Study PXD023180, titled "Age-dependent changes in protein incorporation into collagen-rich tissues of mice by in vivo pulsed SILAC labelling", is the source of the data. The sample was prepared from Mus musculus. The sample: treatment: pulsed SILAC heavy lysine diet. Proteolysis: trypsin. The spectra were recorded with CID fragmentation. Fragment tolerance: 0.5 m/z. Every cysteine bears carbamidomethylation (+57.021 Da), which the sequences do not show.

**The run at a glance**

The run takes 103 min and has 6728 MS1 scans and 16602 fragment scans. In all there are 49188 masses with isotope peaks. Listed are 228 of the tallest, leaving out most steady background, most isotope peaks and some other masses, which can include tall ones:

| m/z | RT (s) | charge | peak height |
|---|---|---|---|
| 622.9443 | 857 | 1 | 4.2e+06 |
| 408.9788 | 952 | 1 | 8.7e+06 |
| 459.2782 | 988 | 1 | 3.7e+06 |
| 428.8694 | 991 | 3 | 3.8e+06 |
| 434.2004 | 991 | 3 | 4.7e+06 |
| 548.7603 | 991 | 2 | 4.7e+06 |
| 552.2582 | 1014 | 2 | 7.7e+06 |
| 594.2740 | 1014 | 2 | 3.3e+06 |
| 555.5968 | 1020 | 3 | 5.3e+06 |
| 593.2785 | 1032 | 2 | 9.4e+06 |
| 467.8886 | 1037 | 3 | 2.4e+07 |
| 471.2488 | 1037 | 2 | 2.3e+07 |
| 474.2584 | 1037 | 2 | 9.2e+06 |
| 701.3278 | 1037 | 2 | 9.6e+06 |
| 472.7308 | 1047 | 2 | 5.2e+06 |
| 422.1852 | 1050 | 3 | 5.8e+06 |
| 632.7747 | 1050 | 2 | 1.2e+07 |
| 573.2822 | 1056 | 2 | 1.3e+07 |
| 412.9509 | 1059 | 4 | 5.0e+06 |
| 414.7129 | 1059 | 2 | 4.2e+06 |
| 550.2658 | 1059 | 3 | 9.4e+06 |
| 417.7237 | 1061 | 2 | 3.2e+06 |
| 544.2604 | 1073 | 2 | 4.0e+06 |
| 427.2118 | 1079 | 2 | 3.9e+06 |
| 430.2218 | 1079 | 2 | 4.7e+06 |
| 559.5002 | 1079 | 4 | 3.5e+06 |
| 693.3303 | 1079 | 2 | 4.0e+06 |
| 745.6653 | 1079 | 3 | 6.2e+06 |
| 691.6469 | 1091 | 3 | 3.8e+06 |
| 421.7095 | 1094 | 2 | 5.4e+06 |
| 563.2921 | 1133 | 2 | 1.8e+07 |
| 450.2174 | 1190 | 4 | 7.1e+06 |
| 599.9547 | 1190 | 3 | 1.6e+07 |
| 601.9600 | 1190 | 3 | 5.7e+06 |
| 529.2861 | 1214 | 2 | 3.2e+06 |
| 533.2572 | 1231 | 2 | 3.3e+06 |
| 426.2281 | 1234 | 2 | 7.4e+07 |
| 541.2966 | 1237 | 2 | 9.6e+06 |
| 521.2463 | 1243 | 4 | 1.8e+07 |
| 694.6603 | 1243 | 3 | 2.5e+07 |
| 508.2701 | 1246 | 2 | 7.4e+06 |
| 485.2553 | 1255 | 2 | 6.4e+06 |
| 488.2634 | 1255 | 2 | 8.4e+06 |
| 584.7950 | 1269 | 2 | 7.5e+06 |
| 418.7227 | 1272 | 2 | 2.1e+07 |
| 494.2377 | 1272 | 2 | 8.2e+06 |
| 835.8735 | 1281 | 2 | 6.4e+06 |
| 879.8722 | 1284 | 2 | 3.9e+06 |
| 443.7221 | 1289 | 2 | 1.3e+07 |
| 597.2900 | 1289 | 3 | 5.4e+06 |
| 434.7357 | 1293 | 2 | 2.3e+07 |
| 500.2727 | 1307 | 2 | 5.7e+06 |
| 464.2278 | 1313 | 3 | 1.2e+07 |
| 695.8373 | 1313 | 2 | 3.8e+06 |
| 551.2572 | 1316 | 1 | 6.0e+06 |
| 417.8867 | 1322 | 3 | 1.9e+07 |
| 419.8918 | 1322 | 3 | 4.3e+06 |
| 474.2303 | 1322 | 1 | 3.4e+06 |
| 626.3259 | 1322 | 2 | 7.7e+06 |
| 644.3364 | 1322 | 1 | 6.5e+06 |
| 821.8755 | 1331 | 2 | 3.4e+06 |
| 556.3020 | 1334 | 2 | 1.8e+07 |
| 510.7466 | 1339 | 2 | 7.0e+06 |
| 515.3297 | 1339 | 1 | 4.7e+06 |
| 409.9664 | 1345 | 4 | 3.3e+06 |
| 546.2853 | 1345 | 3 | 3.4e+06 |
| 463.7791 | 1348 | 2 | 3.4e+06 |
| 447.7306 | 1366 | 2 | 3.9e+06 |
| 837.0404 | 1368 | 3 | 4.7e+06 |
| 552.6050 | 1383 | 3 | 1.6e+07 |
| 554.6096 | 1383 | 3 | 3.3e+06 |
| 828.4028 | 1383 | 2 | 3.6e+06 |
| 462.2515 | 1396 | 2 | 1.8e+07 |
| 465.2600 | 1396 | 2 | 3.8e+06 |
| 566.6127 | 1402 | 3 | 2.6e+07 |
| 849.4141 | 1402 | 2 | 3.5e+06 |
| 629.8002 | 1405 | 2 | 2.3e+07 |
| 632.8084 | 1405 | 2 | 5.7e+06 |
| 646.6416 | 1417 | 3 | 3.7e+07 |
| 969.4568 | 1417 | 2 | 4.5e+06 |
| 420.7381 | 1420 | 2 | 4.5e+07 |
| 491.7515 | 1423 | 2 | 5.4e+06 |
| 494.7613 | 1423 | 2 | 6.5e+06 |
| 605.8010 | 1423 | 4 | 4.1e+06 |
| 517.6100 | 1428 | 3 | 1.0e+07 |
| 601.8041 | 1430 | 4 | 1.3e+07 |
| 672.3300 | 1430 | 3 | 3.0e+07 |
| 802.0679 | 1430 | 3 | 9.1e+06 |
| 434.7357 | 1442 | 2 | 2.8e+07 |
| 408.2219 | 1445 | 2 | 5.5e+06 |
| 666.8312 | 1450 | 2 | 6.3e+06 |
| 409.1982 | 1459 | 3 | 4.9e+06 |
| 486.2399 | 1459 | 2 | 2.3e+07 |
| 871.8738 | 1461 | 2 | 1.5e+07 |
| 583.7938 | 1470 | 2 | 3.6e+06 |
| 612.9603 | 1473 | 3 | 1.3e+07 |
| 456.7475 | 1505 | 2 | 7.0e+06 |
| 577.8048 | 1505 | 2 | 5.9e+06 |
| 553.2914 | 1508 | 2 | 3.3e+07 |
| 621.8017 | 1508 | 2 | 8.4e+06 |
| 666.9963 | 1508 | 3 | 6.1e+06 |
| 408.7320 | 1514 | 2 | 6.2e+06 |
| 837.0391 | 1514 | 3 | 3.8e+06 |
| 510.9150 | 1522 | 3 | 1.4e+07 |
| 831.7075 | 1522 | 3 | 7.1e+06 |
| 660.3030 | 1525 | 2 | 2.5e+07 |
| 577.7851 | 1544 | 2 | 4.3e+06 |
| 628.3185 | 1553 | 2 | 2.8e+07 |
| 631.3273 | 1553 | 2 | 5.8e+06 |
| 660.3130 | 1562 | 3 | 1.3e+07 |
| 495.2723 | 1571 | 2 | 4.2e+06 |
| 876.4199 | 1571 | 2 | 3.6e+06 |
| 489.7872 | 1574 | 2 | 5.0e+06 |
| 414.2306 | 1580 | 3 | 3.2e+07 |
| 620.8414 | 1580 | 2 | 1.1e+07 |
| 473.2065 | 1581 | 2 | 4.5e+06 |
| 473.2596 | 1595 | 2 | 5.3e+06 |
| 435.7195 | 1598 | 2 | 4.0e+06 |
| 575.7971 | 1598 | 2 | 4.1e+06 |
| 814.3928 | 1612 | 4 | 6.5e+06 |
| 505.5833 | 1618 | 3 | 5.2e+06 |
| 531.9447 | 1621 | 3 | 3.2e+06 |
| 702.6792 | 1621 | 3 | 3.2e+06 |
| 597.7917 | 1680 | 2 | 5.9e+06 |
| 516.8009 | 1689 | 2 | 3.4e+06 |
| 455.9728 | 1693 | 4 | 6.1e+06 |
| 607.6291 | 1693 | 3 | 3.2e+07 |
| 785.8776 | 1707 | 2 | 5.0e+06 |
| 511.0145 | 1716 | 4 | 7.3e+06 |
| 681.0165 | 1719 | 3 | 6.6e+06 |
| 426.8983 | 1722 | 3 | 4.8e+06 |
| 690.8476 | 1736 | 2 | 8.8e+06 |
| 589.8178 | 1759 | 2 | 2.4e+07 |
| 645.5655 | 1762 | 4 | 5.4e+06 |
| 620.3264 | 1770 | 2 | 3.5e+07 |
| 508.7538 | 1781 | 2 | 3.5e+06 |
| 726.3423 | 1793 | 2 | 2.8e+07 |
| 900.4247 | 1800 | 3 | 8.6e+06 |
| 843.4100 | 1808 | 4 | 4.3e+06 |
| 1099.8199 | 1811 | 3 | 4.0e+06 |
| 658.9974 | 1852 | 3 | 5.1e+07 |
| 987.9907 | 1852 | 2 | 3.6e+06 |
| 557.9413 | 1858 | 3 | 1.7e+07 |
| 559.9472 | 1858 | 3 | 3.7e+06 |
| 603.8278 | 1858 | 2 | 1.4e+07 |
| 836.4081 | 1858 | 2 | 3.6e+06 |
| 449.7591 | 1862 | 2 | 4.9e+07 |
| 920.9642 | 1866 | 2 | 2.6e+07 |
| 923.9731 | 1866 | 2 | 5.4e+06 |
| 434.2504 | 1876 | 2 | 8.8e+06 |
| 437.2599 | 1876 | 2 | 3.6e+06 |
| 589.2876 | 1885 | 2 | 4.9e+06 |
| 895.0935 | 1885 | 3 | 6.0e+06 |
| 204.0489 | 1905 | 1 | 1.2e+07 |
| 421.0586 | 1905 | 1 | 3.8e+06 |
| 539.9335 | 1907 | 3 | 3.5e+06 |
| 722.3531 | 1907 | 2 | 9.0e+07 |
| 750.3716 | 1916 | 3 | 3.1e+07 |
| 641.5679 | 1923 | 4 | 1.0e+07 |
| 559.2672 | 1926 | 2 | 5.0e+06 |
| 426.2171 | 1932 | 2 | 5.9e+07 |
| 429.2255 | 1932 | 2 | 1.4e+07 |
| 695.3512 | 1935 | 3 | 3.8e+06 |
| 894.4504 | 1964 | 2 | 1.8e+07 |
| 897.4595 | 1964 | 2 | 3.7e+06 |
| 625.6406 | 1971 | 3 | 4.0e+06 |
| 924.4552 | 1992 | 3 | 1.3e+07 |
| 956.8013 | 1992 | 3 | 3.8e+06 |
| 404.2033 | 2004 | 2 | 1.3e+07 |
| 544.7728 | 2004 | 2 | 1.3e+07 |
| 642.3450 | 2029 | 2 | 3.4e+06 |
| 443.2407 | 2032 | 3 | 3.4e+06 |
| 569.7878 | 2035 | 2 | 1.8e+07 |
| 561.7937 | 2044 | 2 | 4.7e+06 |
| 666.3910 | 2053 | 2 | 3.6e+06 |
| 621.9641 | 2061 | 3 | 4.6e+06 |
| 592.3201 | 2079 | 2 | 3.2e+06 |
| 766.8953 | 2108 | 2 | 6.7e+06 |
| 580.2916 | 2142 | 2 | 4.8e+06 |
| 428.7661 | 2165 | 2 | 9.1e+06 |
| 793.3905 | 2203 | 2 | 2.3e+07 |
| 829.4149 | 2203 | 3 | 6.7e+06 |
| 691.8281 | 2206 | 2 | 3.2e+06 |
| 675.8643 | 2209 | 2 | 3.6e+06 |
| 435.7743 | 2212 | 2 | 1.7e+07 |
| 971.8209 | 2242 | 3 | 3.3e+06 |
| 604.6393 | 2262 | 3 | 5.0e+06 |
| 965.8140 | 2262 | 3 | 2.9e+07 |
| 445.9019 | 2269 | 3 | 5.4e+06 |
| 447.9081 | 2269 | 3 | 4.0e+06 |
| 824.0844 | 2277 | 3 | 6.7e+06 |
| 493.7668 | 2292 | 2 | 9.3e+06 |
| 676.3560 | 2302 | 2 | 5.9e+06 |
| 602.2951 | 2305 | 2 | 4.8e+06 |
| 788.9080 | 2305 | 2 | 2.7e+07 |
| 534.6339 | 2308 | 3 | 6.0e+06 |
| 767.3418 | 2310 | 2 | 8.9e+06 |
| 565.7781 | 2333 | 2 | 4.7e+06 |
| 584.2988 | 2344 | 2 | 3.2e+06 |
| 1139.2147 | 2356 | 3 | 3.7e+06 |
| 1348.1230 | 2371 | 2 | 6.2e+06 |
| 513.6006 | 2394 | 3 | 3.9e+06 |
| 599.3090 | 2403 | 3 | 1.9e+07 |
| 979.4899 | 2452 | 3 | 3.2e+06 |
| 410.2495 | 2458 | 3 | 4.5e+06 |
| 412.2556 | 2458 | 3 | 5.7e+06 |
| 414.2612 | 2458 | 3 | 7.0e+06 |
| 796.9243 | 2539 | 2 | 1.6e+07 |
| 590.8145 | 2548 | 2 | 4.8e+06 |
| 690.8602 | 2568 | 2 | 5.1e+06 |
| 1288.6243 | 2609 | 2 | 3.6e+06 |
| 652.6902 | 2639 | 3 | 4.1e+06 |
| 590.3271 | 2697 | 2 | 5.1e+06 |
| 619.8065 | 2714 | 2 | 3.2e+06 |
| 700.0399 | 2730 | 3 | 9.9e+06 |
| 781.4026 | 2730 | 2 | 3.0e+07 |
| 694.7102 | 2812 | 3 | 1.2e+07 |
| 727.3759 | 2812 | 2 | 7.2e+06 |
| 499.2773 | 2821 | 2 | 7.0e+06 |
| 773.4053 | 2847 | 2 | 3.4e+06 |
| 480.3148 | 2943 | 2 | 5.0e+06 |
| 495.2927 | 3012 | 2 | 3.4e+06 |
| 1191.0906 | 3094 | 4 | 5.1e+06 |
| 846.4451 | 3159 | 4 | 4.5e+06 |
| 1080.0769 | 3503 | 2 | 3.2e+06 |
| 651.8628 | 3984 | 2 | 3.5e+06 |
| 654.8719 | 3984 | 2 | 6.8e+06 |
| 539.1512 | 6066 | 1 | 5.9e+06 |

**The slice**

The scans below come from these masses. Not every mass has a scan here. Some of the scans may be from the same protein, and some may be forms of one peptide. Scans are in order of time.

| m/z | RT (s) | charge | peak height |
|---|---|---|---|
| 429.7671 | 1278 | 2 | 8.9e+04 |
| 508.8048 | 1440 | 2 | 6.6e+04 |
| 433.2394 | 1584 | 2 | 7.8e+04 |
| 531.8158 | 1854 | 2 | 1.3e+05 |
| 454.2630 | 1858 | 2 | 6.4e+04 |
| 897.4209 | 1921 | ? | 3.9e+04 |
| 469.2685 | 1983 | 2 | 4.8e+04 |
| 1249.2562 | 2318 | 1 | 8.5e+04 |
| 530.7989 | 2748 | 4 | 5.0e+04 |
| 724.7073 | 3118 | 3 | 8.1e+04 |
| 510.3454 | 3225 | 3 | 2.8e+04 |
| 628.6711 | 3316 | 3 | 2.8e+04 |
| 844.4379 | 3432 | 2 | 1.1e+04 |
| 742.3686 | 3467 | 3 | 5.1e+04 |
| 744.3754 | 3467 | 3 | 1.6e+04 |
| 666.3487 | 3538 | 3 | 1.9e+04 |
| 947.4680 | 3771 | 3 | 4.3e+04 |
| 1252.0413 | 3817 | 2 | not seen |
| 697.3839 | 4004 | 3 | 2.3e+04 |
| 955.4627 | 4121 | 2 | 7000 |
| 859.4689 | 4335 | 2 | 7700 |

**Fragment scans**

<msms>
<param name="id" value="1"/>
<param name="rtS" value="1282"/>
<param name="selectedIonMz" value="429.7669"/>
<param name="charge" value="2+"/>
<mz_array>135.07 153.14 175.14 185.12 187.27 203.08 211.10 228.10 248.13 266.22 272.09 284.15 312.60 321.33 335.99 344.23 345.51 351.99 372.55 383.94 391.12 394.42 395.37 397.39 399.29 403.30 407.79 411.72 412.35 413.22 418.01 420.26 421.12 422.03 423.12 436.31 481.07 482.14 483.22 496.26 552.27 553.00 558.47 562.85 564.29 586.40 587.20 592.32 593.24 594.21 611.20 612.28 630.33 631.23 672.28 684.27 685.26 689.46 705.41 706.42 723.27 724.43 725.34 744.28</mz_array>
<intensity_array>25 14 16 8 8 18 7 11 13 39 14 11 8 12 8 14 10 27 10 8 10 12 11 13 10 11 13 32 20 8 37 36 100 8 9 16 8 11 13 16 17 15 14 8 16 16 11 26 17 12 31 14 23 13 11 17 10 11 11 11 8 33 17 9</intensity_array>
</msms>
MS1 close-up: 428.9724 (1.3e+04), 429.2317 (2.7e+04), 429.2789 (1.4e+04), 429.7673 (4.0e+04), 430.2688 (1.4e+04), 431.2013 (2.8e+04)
Interpretation: K(+6)LQAQMK(+6) (confidence 99%)
What each peak is:
| m/z | ion |
|---|---|
| 153.14 | y1 |
| 284.15 | y2 |
| 412.35 | y3 |
| 483.22 | y4 |
| 611.20 | y5 |
| 724.43 | y6 |
| 248.13 | b2 |
| 706.42 | b6 |
| 135.07 | y1-H2O |
| 266.22 | y2-H2O |
| 689.46 | b6-NH3 |
| 421.12 | precursor-H2O++ |
| 413.22 | y3 isotope |
| 612.28 | y5 isotope |
| 725.34 | y6 isotope |

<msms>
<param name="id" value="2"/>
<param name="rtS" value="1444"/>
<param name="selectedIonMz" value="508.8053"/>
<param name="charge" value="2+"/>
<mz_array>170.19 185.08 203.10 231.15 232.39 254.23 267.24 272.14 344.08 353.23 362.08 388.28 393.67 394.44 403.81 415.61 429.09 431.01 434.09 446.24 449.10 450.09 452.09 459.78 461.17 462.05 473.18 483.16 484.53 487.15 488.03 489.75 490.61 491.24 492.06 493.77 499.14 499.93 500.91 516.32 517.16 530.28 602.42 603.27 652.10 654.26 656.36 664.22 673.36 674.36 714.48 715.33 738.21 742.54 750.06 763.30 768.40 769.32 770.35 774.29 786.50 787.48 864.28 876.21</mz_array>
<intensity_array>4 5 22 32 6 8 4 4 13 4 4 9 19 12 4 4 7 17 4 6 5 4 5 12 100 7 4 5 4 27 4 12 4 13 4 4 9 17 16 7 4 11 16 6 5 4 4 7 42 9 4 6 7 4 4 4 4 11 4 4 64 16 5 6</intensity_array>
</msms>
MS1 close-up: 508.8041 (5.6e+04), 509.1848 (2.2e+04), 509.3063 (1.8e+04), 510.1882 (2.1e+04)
Interpretation: TELADK(+6)VTK(+6) (confidence 99%)
What each peak is:
| m/z | ion |
|---|---|
| 254.23 | y2 |
| 353.23 | y3 |
| 602.42 | y5 |
| 673.36 | y6 |
| 786.50 | y7 |
| 393.67 | y7++ |
| 231.15 | b2 |
| 344.08 | b3 |
| 530.28 | b5 |
| 656.36 | y6-NH3 |
| 203.10 | a2 |
| 499.93 | precursor-H2O++ |
| 603.27 | y5 isotope |
| 674.36 | y6 isotope |
| 787.48 | y7 isotope |

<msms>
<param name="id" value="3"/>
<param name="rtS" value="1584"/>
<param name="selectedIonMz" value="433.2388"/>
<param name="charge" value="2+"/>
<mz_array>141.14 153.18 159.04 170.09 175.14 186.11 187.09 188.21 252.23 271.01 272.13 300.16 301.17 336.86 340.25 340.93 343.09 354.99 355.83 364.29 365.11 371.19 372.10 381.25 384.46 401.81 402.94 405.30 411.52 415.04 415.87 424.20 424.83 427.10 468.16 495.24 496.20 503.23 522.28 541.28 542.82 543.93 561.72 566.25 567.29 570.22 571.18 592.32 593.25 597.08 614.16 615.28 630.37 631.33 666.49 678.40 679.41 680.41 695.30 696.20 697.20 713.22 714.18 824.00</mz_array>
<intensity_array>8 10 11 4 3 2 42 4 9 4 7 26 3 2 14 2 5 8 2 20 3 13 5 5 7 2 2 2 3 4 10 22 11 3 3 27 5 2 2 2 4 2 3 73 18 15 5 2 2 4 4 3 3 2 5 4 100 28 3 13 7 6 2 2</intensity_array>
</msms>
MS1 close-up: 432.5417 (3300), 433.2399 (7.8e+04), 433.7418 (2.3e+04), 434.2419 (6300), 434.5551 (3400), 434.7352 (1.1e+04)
Interpretation: GELANEVK(+6) (confidence 99%)
What each peak is:
| m/z | ion |
|---|---|
| 153.18 | y1 |
| 252.23 | y2 |
| 381.25 | y3 |
| 495.24 | y4 |
| 566.25 | y5 |
| 679.41 | y6 |
| 340.25 | y6++ |
| 187.09 | b2 |
| 300.16 | b3 |
| 371.19 | b4 |
| 364.29 | y3-NH3 |
| 468.16 | b5-NH3 |
| 695.30 | b7-H2O |
| 159.04 | a2 |
| 272.13 | a3 |
| 424.20 | precursor-H2O++ |
| 365.11 | y3-NH3 isotope |
| 496.20 | y4 isotope |
| 567.29 | y5 isotope |
| 680.41 | y6 isotope |

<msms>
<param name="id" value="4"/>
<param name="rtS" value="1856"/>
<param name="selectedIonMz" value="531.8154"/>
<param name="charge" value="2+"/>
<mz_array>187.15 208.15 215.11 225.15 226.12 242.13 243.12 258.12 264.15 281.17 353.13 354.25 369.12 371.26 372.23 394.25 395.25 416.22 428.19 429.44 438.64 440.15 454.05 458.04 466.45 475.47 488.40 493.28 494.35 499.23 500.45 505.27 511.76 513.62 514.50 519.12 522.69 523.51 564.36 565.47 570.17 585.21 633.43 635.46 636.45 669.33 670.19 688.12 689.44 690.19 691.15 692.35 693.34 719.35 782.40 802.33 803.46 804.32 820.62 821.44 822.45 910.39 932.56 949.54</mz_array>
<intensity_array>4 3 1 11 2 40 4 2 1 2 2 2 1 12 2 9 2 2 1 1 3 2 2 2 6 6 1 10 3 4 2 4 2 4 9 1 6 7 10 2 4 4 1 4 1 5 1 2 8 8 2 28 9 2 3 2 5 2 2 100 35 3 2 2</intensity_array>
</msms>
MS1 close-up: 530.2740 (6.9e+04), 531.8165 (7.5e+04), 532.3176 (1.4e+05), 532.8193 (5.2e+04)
Interpretation: IQEGAAVLQK(+6) (confidence 99%)
What each peak is:
| m/z | ion |
|---|---|
| 281.17 | y2 |
| 394.25 | y3 |
| 493.28 | y4 |
| 564.36 | y5 |
| 635.46 | y6 |
| 692.35 | y7 |
| 821.44 | y8 |
| 242.13 | b2 |
| 371.26 | b3 |
| 499.23 | b5 |
| 570.17 | b6 |
| 669.33 | b7 |
| 782.40 | b8 |
| 910.39 | b9 |
| 803.46 | y8-H2O |
| 932.56 | y9-NH3 |
| 225.15 | b2-NH3 |
| 354.25 | b3-NH3 |
| 372.23 | b3 isotope |
| 395.25 | y3 isotope |
| 494.35 | y4 isotope |
| 565.47 | y5 isotope |
| 636.45 | y6 isotope |
| 670.19 | b7 isotope |
| 693.34 | y7 isotope |
| 804.32 | y8-H2O isotope |
| 822.45 | y8 isotope |

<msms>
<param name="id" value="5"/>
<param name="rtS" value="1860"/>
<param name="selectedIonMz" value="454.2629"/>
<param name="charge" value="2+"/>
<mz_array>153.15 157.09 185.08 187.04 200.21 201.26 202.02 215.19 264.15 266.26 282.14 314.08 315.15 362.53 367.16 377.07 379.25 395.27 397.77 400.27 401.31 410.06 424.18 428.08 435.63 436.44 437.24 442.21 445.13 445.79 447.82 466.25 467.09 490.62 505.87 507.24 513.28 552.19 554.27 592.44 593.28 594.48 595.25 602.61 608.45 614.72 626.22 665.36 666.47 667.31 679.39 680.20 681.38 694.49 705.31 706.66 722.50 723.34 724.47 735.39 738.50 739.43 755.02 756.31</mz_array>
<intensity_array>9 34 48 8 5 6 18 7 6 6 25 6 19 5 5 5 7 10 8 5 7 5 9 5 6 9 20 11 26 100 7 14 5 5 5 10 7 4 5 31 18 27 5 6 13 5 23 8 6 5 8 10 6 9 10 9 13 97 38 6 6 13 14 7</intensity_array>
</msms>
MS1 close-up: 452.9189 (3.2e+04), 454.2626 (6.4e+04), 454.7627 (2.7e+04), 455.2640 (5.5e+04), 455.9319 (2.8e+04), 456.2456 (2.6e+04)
Interpretation: ALEQALEK(+6) (confidence 99%)
What each peak is:
| m/z | ion |
|---|---|
| 153.15 | y1 |
| 282.14 | y2 |
| 395.27 | y3 |
| 466.25 | y4 |
| 723.34 | y6 |
| 185.08 | b2 |
| 314.08 | b3 |
| 442.21 | b4 |
| 513.28 | b5 |
| 626.22 | b6 |
| 264.15 | y2-H2O |
| 705.31 | y6-H2O |
| 424.18 | b4-H2O |
| 157.09 | a2 |
| 445.13 | precursor-H2O++ |
| 467.09 | y4 isotope |
| 724.47 | y6 isotope |

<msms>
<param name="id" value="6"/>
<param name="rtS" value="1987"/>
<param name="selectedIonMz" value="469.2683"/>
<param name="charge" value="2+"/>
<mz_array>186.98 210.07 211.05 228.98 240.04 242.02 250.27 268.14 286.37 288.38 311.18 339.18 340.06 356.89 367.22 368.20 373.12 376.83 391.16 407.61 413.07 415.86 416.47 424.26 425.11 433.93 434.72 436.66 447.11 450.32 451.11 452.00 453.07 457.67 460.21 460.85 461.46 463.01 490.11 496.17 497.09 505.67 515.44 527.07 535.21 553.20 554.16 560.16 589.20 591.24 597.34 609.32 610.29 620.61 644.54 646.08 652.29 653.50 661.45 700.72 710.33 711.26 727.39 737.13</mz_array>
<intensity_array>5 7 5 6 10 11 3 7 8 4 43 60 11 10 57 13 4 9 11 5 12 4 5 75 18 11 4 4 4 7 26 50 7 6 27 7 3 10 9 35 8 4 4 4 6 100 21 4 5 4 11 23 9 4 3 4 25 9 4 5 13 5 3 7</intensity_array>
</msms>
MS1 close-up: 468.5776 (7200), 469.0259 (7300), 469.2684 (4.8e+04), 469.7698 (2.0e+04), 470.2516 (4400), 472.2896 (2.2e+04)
Interpretation: EGVVEITGK(+6) (confidence 99%)
What each peak is:
| m/z | ion |
|---|---|
| 210.07 | y2 |
| 311.18 | y3 |
| 424.26 | y4 |
| 553.20 | y5 |
| 652.29 | y6 |
| 186.98 | b2 |
| 535.21 | y5-H2O |
| 496.17 | b5-H2O |
| 609.32 | b6-H2O |
| 710.33 | b7-H2O |
| 367.22 | b4-H2O or y7-H2O++ |
| 460.21 | precursor-H2O++ |
| 425.11 | y4 isotope |
| 497.09 | b5-H2O isotope |
| 554.16 | y5 isotope |
| 610.29 | b6-H2O isotope |
| 711.26 | b7-H2O isotope |

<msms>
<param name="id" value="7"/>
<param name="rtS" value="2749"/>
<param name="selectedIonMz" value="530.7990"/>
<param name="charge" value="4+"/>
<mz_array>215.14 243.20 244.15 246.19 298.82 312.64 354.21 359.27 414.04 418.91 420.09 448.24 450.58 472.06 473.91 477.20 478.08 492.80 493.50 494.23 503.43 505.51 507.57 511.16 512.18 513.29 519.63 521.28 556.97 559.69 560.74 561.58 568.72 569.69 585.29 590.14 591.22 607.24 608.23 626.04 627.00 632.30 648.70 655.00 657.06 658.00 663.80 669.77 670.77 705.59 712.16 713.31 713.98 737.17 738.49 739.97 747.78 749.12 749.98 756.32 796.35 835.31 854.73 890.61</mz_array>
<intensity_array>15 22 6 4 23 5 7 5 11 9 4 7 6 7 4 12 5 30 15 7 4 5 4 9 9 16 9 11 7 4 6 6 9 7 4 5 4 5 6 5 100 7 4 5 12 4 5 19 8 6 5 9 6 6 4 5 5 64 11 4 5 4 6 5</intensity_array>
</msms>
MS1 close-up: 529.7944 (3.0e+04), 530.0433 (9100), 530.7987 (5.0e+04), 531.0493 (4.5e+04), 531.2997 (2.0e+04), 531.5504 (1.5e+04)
Interpretation: LEGNPIALGK(+6)HPNSFICLK(+6) (confidence 99%)
What each peak is:
| m/z | ion |
|---|---|
| 492.80 | y8++ |
| 657.06 | y11++ |
| 713.31 | y12++ |
| 749.12 | y13++ |
| 627.00 | y17+++ |
| 669.77 | y18+++ |
| 243.20 | b2 |
| 414.04 | b4 |
| 511.16 | b5 |
| 568.72 | b11++ |
| 521.28 | y4-H2O |
| 215.14 | a2 |

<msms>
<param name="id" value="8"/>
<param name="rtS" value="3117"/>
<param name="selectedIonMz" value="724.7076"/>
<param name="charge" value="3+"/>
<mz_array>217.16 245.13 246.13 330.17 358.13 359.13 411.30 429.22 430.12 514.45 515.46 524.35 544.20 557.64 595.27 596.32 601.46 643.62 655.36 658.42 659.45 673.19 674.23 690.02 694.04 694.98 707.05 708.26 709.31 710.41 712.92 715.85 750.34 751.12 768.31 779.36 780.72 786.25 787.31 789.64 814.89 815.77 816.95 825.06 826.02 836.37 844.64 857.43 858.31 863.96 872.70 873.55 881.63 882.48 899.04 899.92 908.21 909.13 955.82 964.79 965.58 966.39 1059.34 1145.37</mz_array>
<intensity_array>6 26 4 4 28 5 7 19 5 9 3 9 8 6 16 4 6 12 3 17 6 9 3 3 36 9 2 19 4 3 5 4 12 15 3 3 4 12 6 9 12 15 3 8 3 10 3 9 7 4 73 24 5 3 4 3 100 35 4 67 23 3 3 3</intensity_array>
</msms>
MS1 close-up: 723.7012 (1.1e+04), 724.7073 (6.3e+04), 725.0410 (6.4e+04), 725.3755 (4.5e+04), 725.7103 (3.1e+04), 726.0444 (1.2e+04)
Interpretation: DELADEIANSSGK(+6)GALALEEK(+6) (confidence 99%)
What each peak is:
| m/z | ion |
|---|---|
| 524.35 | y4 |
| 595.27 | y5 |
| 708.26 | y6 |
| 779.36 | y7 |
| 836.37 | y8 |
| 514.45 | y10++ |
| 601.46 | y12++ |
| 658.42 | y13++ |
| 694.04 | y14++ |
| 750.34 | y15++ |
| 814.89 | y16++ |
| 872.70 | y17++ |
| 908.21 | y18++ |
| 964.79 | y19++ |
| 643.62 | y19+++ |
| 245.13 | b2 |
| 358.13 | b3 |
| 429.22 | b4 |
| 544.20 | b5 |
| 673.19 | b6 |
| 786.25 | b7 |
| 857.43 | b8 |
| 1145.37 | b11 |
| 789.64 | b16++ |
| 825.06 | b17++ |
| 881.63 | b18++ |
| 768.31 | b7-H2O |
| 217.16 | a2 |
| 330.17 | a3 |
| 359.13 | b3 isotope |
| 430.12 | b4 isotope |
| 596.32 | y5 isotope |
| 674.23 | b6 isotope |
| 709.31 | y6 isotope |
| 787.31 | b7 isotope |

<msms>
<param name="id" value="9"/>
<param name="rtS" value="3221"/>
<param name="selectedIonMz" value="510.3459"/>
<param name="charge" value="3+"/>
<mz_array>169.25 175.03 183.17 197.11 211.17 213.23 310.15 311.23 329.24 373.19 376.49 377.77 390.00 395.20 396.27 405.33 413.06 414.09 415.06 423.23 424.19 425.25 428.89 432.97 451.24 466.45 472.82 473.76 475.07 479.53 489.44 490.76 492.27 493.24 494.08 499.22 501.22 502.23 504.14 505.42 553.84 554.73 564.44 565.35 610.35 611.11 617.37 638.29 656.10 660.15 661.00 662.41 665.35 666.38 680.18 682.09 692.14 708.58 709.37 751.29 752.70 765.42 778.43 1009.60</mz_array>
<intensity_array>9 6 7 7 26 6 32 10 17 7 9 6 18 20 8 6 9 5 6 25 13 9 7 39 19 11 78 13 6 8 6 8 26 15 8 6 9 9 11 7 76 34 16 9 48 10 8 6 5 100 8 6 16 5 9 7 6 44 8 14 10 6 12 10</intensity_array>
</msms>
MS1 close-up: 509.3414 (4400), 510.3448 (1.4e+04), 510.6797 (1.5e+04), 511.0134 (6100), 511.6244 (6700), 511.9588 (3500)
Interpretation: LPVLPPK(+6)LTLLNAK(+6) (confidence 99%)
What each peak is:
| m/z | ion |
|---|---|
| 451.24 | y4 |
| 564.44 | y5 |
| 665.35 | y6 |
| 778.43 | y7 |
| 390.00 | y7++ |
| 1009.60 | y9 |
| 505.42 | y9++ |
| 553.84 | y10++ |
| 610.35 | y11++ |
| 660.15 | y12++ |
| 708.58 | y13++ |
| 472.82 | y13+++ |
| 211.17 | b2 |
| 310.15 | b3 |
| 423.23 | b4 |
| 617.37 | b6 |
| 376.49 | b7++ |
| 432.97 | b8++ |
| 502.23 | b5-H2O |
| 183.17 | a2 |
| 395.20 | a4 |
| 492.27 | a5 |
| 666.38 | y6 isotope |

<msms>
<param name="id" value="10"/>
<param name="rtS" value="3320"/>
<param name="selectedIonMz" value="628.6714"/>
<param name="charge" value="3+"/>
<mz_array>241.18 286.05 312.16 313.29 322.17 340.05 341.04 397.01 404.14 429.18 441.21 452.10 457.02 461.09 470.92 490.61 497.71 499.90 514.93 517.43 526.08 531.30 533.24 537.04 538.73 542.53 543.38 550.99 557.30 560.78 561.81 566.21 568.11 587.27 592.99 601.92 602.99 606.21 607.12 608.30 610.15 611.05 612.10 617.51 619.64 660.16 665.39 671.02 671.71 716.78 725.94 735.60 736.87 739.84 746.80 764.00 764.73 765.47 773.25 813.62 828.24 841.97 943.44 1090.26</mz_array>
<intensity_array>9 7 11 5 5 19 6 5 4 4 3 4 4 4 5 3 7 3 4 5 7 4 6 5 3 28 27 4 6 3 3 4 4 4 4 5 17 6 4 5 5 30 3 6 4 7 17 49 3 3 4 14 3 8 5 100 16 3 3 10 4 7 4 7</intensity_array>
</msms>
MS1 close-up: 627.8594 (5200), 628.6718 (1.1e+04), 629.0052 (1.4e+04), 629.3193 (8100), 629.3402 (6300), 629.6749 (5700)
Interpretation: EEVGEEAIVELVENGK(+6)K(+6) (confidence 90%)
What each peak is:
| m/z | ion |
|---|---|
| 587.27 | y5 |
| 671.02 | y12++ |
| 735.60 | y13++ |
| 764.00 | y14++ |
| 813.62 | y15++ |
| 241.18 | b2-H2O |
| 340.05 | b3-H2O |

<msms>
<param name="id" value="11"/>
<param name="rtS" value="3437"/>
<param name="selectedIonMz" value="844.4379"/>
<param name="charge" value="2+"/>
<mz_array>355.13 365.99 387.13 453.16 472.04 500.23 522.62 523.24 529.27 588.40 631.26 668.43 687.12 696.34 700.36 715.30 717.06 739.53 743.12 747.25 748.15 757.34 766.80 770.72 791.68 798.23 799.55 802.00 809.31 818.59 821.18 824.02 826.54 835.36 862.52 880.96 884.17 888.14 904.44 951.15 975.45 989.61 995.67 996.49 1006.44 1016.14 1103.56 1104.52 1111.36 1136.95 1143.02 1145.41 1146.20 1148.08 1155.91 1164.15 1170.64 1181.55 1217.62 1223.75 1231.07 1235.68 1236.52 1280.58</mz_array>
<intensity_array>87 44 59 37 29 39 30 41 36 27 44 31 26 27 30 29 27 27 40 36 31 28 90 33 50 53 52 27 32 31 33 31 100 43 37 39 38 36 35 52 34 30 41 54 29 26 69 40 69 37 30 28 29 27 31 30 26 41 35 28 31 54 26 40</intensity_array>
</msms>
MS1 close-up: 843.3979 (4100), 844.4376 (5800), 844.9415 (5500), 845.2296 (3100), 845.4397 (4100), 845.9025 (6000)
Interpretation: EDQVIQLM(ox)NTIFSK(+6) (confidence 99%)
What each peak is:
| m/z | ion |
|---|---|
| 387.13 | y3 |
| 500.23 | y4 |
| 715.30 | y6 |
| 862.52 | y7 |
| 975.45 | y8 |
| 1103.56 | y9 |
| 472.04 | b4 |
| 826.54 | b7 |
| 355.13 | b3-H2O |
| 696.34 | b6-NH3 |
| 1170.64 | b10-H2O |
| 835.36 | precursor-H2O++ |
| 1104.52 | y9 isotope |

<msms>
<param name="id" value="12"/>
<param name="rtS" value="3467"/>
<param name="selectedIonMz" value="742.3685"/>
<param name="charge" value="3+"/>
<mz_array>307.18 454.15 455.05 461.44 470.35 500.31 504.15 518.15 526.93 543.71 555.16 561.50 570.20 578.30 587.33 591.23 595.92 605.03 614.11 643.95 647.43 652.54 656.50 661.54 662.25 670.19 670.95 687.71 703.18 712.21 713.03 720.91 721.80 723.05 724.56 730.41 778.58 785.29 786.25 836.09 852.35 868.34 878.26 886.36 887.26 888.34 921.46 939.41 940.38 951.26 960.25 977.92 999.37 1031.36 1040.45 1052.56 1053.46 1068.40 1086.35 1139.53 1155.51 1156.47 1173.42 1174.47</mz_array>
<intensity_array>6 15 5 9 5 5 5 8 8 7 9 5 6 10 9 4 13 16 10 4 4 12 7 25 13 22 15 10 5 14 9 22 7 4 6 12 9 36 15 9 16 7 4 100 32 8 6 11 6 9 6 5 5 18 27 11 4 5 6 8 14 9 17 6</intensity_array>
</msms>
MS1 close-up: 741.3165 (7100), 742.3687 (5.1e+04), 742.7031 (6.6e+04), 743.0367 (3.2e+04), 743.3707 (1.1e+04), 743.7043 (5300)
Interpretation: VIHLQFNSISSLTDDTFCK (confidence 99%)
What each peak is:
| m/z | ion |
|---|---|
| 307.18 | y2 |
| 454.15 | y3 |
| 555.16 | y4 |
| 670.19 | y5 |
| 785.29 | y6 |
| 999.37 | y8 |
| 500.31 | y8++ |
| 1086.35 | y9 |
| 543.71 | y9++ |
| 1173.42 | y10 |
| 587.33 | y10++ |
| 643.95 | y11++ |
| 687.71 | y12++ |
| 591.23 | b5 |
| 852.35 | b7 |
| 939.41 | b8 |
| 470.35 | b8++ |
| 1052.56 | b9 |
| 526.93 | b9++ |
| 1139.53 | b10 |
| 570.20 | b10++ |
| 614.11 | b11++ |
| 720.91 | b13++ |
| 778.58 | b14++ |
| 836.09 | b15++ |
| 1040.45 | b18++ |
| 868.34 | y7-H2O |
| 1068.40 | y9-H2O |
| 578.30 | y10-H2O++ |
| 921.46 | b8-H2O |
| 661.54 | b12-H2O++ |
| 886.36 | y7 or b16++ |
| 455.05 | y3 isotope |
| 786.25 | y6 isotope |
| 940.38 | b8 isotope |
| 1053.46 | b9 isotope |
| 1174.47 | y10 isotope |

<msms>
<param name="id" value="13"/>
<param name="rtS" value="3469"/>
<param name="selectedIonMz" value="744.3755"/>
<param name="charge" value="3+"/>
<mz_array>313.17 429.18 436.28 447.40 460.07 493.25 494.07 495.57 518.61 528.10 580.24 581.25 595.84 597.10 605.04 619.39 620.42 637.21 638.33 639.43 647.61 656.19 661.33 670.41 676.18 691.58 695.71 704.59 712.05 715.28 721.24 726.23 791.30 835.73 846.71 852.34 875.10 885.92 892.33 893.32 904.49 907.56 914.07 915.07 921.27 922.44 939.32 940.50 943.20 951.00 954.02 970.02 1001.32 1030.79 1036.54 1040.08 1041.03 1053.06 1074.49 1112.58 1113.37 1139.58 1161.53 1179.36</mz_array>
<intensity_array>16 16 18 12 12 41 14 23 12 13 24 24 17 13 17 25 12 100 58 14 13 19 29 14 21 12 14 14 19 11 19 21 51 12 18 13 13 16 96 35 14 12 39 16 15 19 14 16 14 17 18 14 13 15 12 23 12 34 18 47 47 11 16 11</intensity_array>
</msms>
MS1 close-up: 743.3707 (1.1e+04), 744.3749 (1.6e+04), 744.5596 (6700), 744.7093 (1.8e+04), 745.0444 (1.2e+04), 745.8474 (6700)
Compared with scan 12, the neutral mass is about 6.02 Da heavier. The peaks in common include scan 12's b7, b8, b10 and b18++. Shifted by that mass: that scan's y2 to 313.17, y3 to 460.07, y5 to 676.18, y6 to 791.30, y10 to 1179.36.
Interpretation: VIHLQFNSISSLTDDTFCK(+6) (confidence 99%)
What each peak is:
| m/z | ion |
|---|---|
| 313.17 | y2 |
| 460.07 | y3 |
| 676.18 | y5 |
| 791.30 | y6 |
| 892.33 | y7 |
| 1179.36 | y10 |
| 852.34 | b7 |
| 939.32 | b8 |
| 1139.58 | b10 |
| 670.41 | b12++ |
| 1040.08 | b18++ |
| 922.44 | b8-NH3 |
| 721.24 | b13++ or b6-NH3 |
| 893.32 | y7 isotope |

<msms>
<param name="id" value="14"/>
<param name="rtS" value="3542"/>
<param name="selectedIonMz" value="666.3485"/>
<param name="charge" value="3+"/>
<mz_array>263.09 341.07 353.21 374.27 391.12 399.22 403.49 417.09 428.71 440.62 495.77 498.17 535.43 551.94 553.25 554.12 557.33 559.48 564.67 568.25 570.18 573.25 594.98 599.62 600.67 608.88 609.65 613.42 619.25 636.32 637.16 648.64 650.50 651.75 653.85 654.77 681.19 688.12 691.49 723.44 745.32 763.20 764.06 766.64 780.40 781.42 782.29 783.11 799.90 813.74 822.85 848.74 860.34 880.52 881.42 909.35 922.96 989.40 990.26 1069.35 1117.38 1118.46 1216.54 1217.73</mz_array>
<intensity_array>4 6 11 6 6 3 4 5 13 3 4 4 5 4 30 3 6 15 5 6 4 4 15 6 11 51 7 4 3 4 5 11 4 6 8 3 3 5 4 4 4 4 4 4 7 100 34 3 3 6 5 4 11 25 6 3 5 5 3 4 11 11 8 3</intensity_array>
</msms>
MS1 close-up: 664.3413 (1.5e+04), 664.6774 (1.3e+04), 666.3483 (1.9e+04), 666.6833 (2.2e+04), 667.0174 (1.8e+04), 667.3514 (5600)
Interpretation: FVDHVFDEQVIDSLTVK(+6) (confidence 99%)
What each peak is:
| m/z | ion |
|---|---|
| 353.21 | y3 |
| 553.25 | y5 |
| 781.42 | y7 |
| 880.52 | y8 |
| 745.32 | b6 |
| 860.34 | b7 |
| 989.40 | b8 |
| 1117.38 | b9 |
| 559.48 | b9++ |
| 1216.54 | b10 |
| 608.88 | b10++ |
| 822.85 | b14++ |
| 922.96 | b16++ |
| 554.12 | y5 isotope |
| 782.29 | y7 isotope |
| 881.42 | y8 isotope |
| 990.26 | b8 isotope |
| 1217.73 | b10 isotope |

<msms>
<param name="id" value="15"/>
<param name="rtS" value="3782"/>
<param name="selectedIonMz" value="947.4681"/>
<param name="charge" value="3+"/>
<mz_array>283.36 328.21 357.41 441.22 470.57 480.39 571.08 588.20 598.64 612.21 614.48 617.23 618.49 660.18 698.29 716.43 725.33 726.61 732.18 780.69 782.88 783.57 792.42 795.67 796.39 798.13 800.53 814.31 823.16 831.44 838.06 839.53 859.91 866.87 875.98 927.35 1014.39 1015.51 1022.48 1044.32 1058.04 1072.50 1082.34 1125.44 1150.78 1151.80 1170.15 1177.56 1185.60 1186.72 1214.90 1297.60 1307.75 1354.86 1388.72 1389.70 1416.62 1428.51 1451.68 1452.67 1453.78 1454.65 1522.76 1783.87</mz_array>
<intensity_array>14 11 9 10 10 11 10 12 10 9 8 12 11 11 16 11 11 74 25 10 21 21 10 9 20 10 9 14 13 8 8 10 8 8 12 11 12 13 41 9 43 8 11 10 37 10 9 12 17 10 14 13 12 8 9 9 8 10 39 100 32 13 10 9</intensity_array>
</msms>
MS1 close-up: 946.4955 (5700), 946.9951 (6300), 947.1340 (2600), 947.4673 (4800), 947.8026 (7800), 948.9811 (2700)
Interpretation: not identified

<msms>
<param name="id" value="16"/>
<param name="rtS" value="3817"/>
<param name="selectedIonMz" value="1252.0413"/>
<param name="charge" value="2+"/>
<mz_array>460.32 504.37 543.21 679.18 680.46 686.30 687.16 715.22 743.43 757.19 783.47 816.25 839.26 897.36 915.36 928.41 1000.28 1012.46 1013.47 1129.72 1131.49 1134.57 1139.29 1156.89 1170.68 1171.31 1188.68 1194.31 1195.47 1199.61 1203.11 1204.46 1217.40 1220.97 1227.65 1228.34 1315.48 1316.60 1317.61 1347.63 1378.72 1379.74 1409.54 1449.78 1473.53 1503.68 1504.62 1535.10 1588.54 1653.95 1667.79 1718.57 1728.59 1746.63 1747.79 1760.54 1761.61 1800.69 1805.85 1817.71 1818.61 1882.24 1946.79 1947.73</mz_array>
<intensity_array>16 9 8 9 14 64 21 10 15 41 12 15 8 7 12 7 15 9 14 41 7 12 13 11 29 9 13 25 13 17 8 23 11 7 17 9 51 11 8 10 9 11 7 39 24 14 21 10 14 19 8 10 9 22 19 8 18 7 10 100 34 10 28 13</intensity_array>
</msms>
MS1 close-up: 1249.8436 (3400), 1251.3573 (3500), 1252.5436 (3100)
Interpretation: DNLTLWTADSAGEEGGEAPEEPQS (confidence 90%)
What each peak is:
| m/z | ion |
|---|---|
| 460.32 | y4 |
| 686.30 | y6 |
| 757.19 | y7 |
| 1000.28 | y10 |
| 1129.72 | y11 |
| 1315.48 | y13 |
| 1473.53 | y15 |
| 1588.54 | y16 |
| 1760.54 | y18 |
| 1946.79 | y19 |
| 743.43 | b6 |
| 915.36 | b8 |
| 1188.68 | b11 |
| 1503.68 | b14 |
| 1746.63 | b17 |
| 1817.71 | b18 |
| 897.36 | b8-H2O |
| 1012.46 | b9-H2O |
| 1013.47 | b9-NH3 |
| 1170.68 | b11-H2O |
| 1171.31 | b11-NH3 |
| 1227.65 | b12-H2O |
| 1728.59 | b17-H2O |
| 1800.69 | b18-NH3 |
| 715.22 | a6 |
| 687.16 | y6 isotope |
| 1316.60 | y13 isotope |
| 1747.79 | b17 isotope |
| 1818.61 | b18 isotope |
| 1947.73 | y19 isotope |

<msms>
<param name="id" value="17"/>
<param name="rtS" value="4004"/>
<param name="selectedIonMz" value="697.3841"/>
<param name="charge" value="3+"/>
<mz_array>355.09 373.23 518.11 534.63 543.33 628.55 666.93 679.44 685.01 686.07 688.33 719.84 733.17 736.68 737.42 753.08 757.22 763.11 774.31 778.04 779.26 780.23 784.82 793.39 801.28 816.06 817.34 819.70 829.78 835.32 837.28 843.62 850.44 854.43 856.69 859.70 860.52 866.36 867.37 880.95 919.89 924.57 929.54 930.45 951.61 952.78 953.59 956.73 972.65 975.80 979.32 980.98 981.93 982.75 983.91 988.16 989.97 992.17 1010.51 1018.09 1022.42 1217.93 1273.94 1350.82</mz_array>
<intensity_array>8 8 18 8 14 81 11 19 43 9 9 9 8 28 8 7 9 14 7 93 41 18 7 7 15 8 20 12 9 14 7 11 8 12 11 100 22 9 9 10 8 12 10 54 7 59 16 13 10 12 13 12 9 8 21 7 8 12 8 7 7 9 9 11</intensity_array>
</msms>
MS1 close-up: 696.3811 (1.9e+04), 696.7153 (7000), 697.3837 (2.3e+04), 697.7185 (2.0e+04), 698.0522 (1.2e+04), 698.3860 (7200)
Interpretation: ADGEYWLGLQNLHLLTLK(+6) (confidence 90%)
What each peak is:
| m/z | ion |
|---|---|
| 843.62 | y7 |
| 543.33 | y9++ |
| 628.55 | y11++ |
| 685.01 | y12++ |
| 778.04 | y13++ |
| 859.70 | y14++ |
| 952.78 | y16++ |
| 1010.51 | y17++ |
| 373.23 | b4 |
| 835.32 | b7 |
| 850.44 | y14-H2O++ |
| 355.09 | b4-H2O |
| 518.11 | b5-H2O |
| 817.34 | b7-H2O |

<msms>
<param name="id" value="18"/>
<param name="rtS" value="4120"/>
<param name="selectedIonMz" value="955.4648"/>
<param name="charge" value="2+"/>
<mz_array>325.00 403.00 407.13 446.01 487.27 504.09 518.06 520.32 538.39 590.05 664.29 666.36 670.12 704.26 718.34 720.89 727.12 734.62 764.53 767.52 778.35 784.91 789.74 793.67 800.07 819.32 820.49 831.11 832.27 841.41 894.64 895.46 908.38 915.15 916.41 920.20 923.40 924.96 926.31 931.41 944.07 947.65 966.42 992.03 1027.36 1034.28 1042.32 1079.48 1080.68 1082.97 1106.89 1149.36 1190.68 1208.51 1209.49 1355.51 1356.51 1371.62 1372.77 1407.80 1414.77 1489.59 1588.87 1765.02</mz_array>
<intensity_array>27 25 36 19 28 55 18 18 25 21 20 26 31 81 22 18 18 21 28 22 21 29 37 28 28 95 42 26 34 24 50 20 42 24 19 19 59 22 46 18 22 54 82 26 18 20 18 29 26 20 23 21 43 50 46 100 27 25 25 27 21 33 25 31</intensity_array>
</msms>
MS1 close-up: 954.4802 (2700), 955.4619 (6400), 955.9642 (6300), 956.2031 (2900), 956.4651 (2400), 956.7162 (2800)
Interpretation: TPDQIM(ox)ELFDSITYSK(+6) (confidence 99%)
What each peak is:
| m/z | ion |
|---|---|
| 403.00 | y3 |
| 504.09 | y4 |
| 704.26 | y6 |
| 819.32 | y7 |
| 966.42 | y8 |
| 1079.48 | y9 |
| 1208.51 | y10 |
| 1355.51 | y11 |
| 926.31 | b8-H2O |
| 1489.59 | b13-H2O |
| 820.49 | y7 isotope |
| 1209.49 | y10 isotope |
| 1356.51 | y11 isotope |

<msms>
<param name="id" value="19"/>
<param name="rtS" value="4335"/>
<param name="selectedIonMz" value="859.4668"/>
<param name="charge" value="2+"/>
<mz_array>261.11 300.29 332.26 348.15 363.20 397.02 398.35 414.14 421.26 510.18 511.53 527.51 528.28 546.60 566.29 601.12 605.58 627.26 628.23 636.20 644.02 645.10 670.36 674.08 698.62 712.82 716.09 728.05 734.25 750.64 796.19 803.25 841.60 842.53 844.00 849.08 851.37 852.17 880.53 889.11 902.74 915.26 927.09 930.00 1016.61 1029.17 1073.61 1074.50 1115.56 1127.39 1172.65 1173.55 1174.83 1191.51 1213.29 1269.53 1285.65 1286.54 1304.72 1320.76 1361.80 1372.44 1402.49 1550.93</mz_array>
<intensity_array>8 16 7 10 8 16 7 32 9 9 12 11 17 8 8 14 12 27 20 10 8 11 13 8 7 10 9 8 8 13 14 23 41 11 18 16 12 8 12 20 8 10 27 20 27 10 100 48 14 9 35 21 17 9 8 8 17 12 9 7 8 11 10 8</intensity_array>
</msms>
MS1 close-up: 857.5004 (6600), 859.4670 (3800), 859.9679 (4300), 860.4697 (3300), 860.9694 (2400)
Interpretation: TPFSLVGNVFELNFK(+6) (confidence 99%)
What each peak is:
| m/z | ion |
|---|---|
| 300.29 | y2 |
| 414.14 | y3 |
| 527.51 | y4 |
| 803.25 | y6 |
| 902.74 | y7 |
| 1016.61 | y8 |
| 1073.61 | y9 |
| 1172.65 | y10 |
| 1285.65 | y11 |
| 1191.51 | b11 |
| 1304.72 | b12 |
| 528.28 | b5-H2O |
| 627.26 | b6-H2O |
| 1074.50 | y9 isotope |
| 1286.54 | y11 isotope |

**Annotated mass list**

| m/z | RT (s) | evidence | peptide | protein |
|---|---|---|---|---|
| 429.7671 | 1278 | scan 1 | K(+6)LQAQMK(+6) | Myh9 (or a close relative) |
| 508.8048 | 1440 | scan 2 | TELADK(+6)VTK(+6) | Myh9 |
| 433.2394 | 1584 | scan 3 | GELANEVK(+6) | Myh9 |
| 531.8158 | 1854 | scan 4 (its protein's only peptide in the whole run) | IQEGAAVLQK(+6) | Arf4 (rests on one peptide) |
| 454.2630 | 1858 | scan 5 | ALEQALEK(+6) | Anpep |
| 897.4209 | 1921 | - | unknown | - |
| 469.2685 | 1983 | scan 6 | EGVVEITGK(+6) | Hspb1 |
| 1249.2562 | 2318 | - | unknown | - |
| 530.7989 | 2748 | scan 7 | LEGNPIALGK(+6)HPNSFICLK(+6) | Ogn |
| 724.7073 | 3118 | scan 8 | DELADEIANSSGK(+6)GALALEEK(+6) | Myh9 |
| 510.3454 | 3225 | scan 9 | LPVLPPK(+6)LTLLNAK(+6) | Ogn |
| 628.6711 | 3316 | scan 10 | EEVGEEAIVELVENGK(+6)K(+6) | Myh9 |
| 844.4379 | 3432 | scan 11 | EDQVIQLM(ox)NTIFSK(+6) | Rpn2 |
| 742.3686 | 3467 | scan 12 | VIHLQFNSISSLTDDTFCK | Ogn |
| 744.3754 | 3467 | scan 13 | VIHLQFNSISSLTDDTFCK(+6) | Ogn |
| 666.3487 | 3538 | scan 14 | FVDHVFDEQVIDSLTVK(+6) | Rpn1 |
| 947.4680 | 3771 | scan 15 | unknown | - |
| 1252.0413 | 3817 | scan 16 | DNLTLWTADSAGEEGGEAPEEPQS | Sfn |
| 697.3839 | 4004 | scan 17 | ADGEYWLGLQNLHLLTLK(+6) | Mfap4 |
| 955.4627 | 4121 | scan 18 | TPDQIM(ox)ELFDSITYSK(+6) | Anpep |
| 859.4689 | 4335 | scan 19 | TPFSLVGNVFELNFK(+6) | Rpn2 |

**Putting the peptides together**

- Scans 1, 2, 3, 8 and 10: 5 peptides of Myosin-9 (Myh9, Q8VDD5). These scans cover residues 48-64, 1227-1234, 1269-1277, 1642-1648 and 1704-1724 of its 1960 residues. 1 of the peptides could also come from a close relative.
- Scans 5 and 18: 2 peptides of Aminopeptidase N (Anpep, P97449). These scans cover residues 463-478 and 935-942 of its 966 residues.
- Scans 7, 9, 12 and 13: 3 peptides of Mimecan (Ogn, Q62000). These scans cover residues 182-195, 238-256 and 272-290 of its 298 residues.
- Scans 11 and 19: 2 peptides of Dolichyl-diphosphooligosaccharide--protein glycosyltransferase subunit 2 (Rpn2, Q9DBG6). These scans cover residues 230-243 and 323-337 of its 631 residues.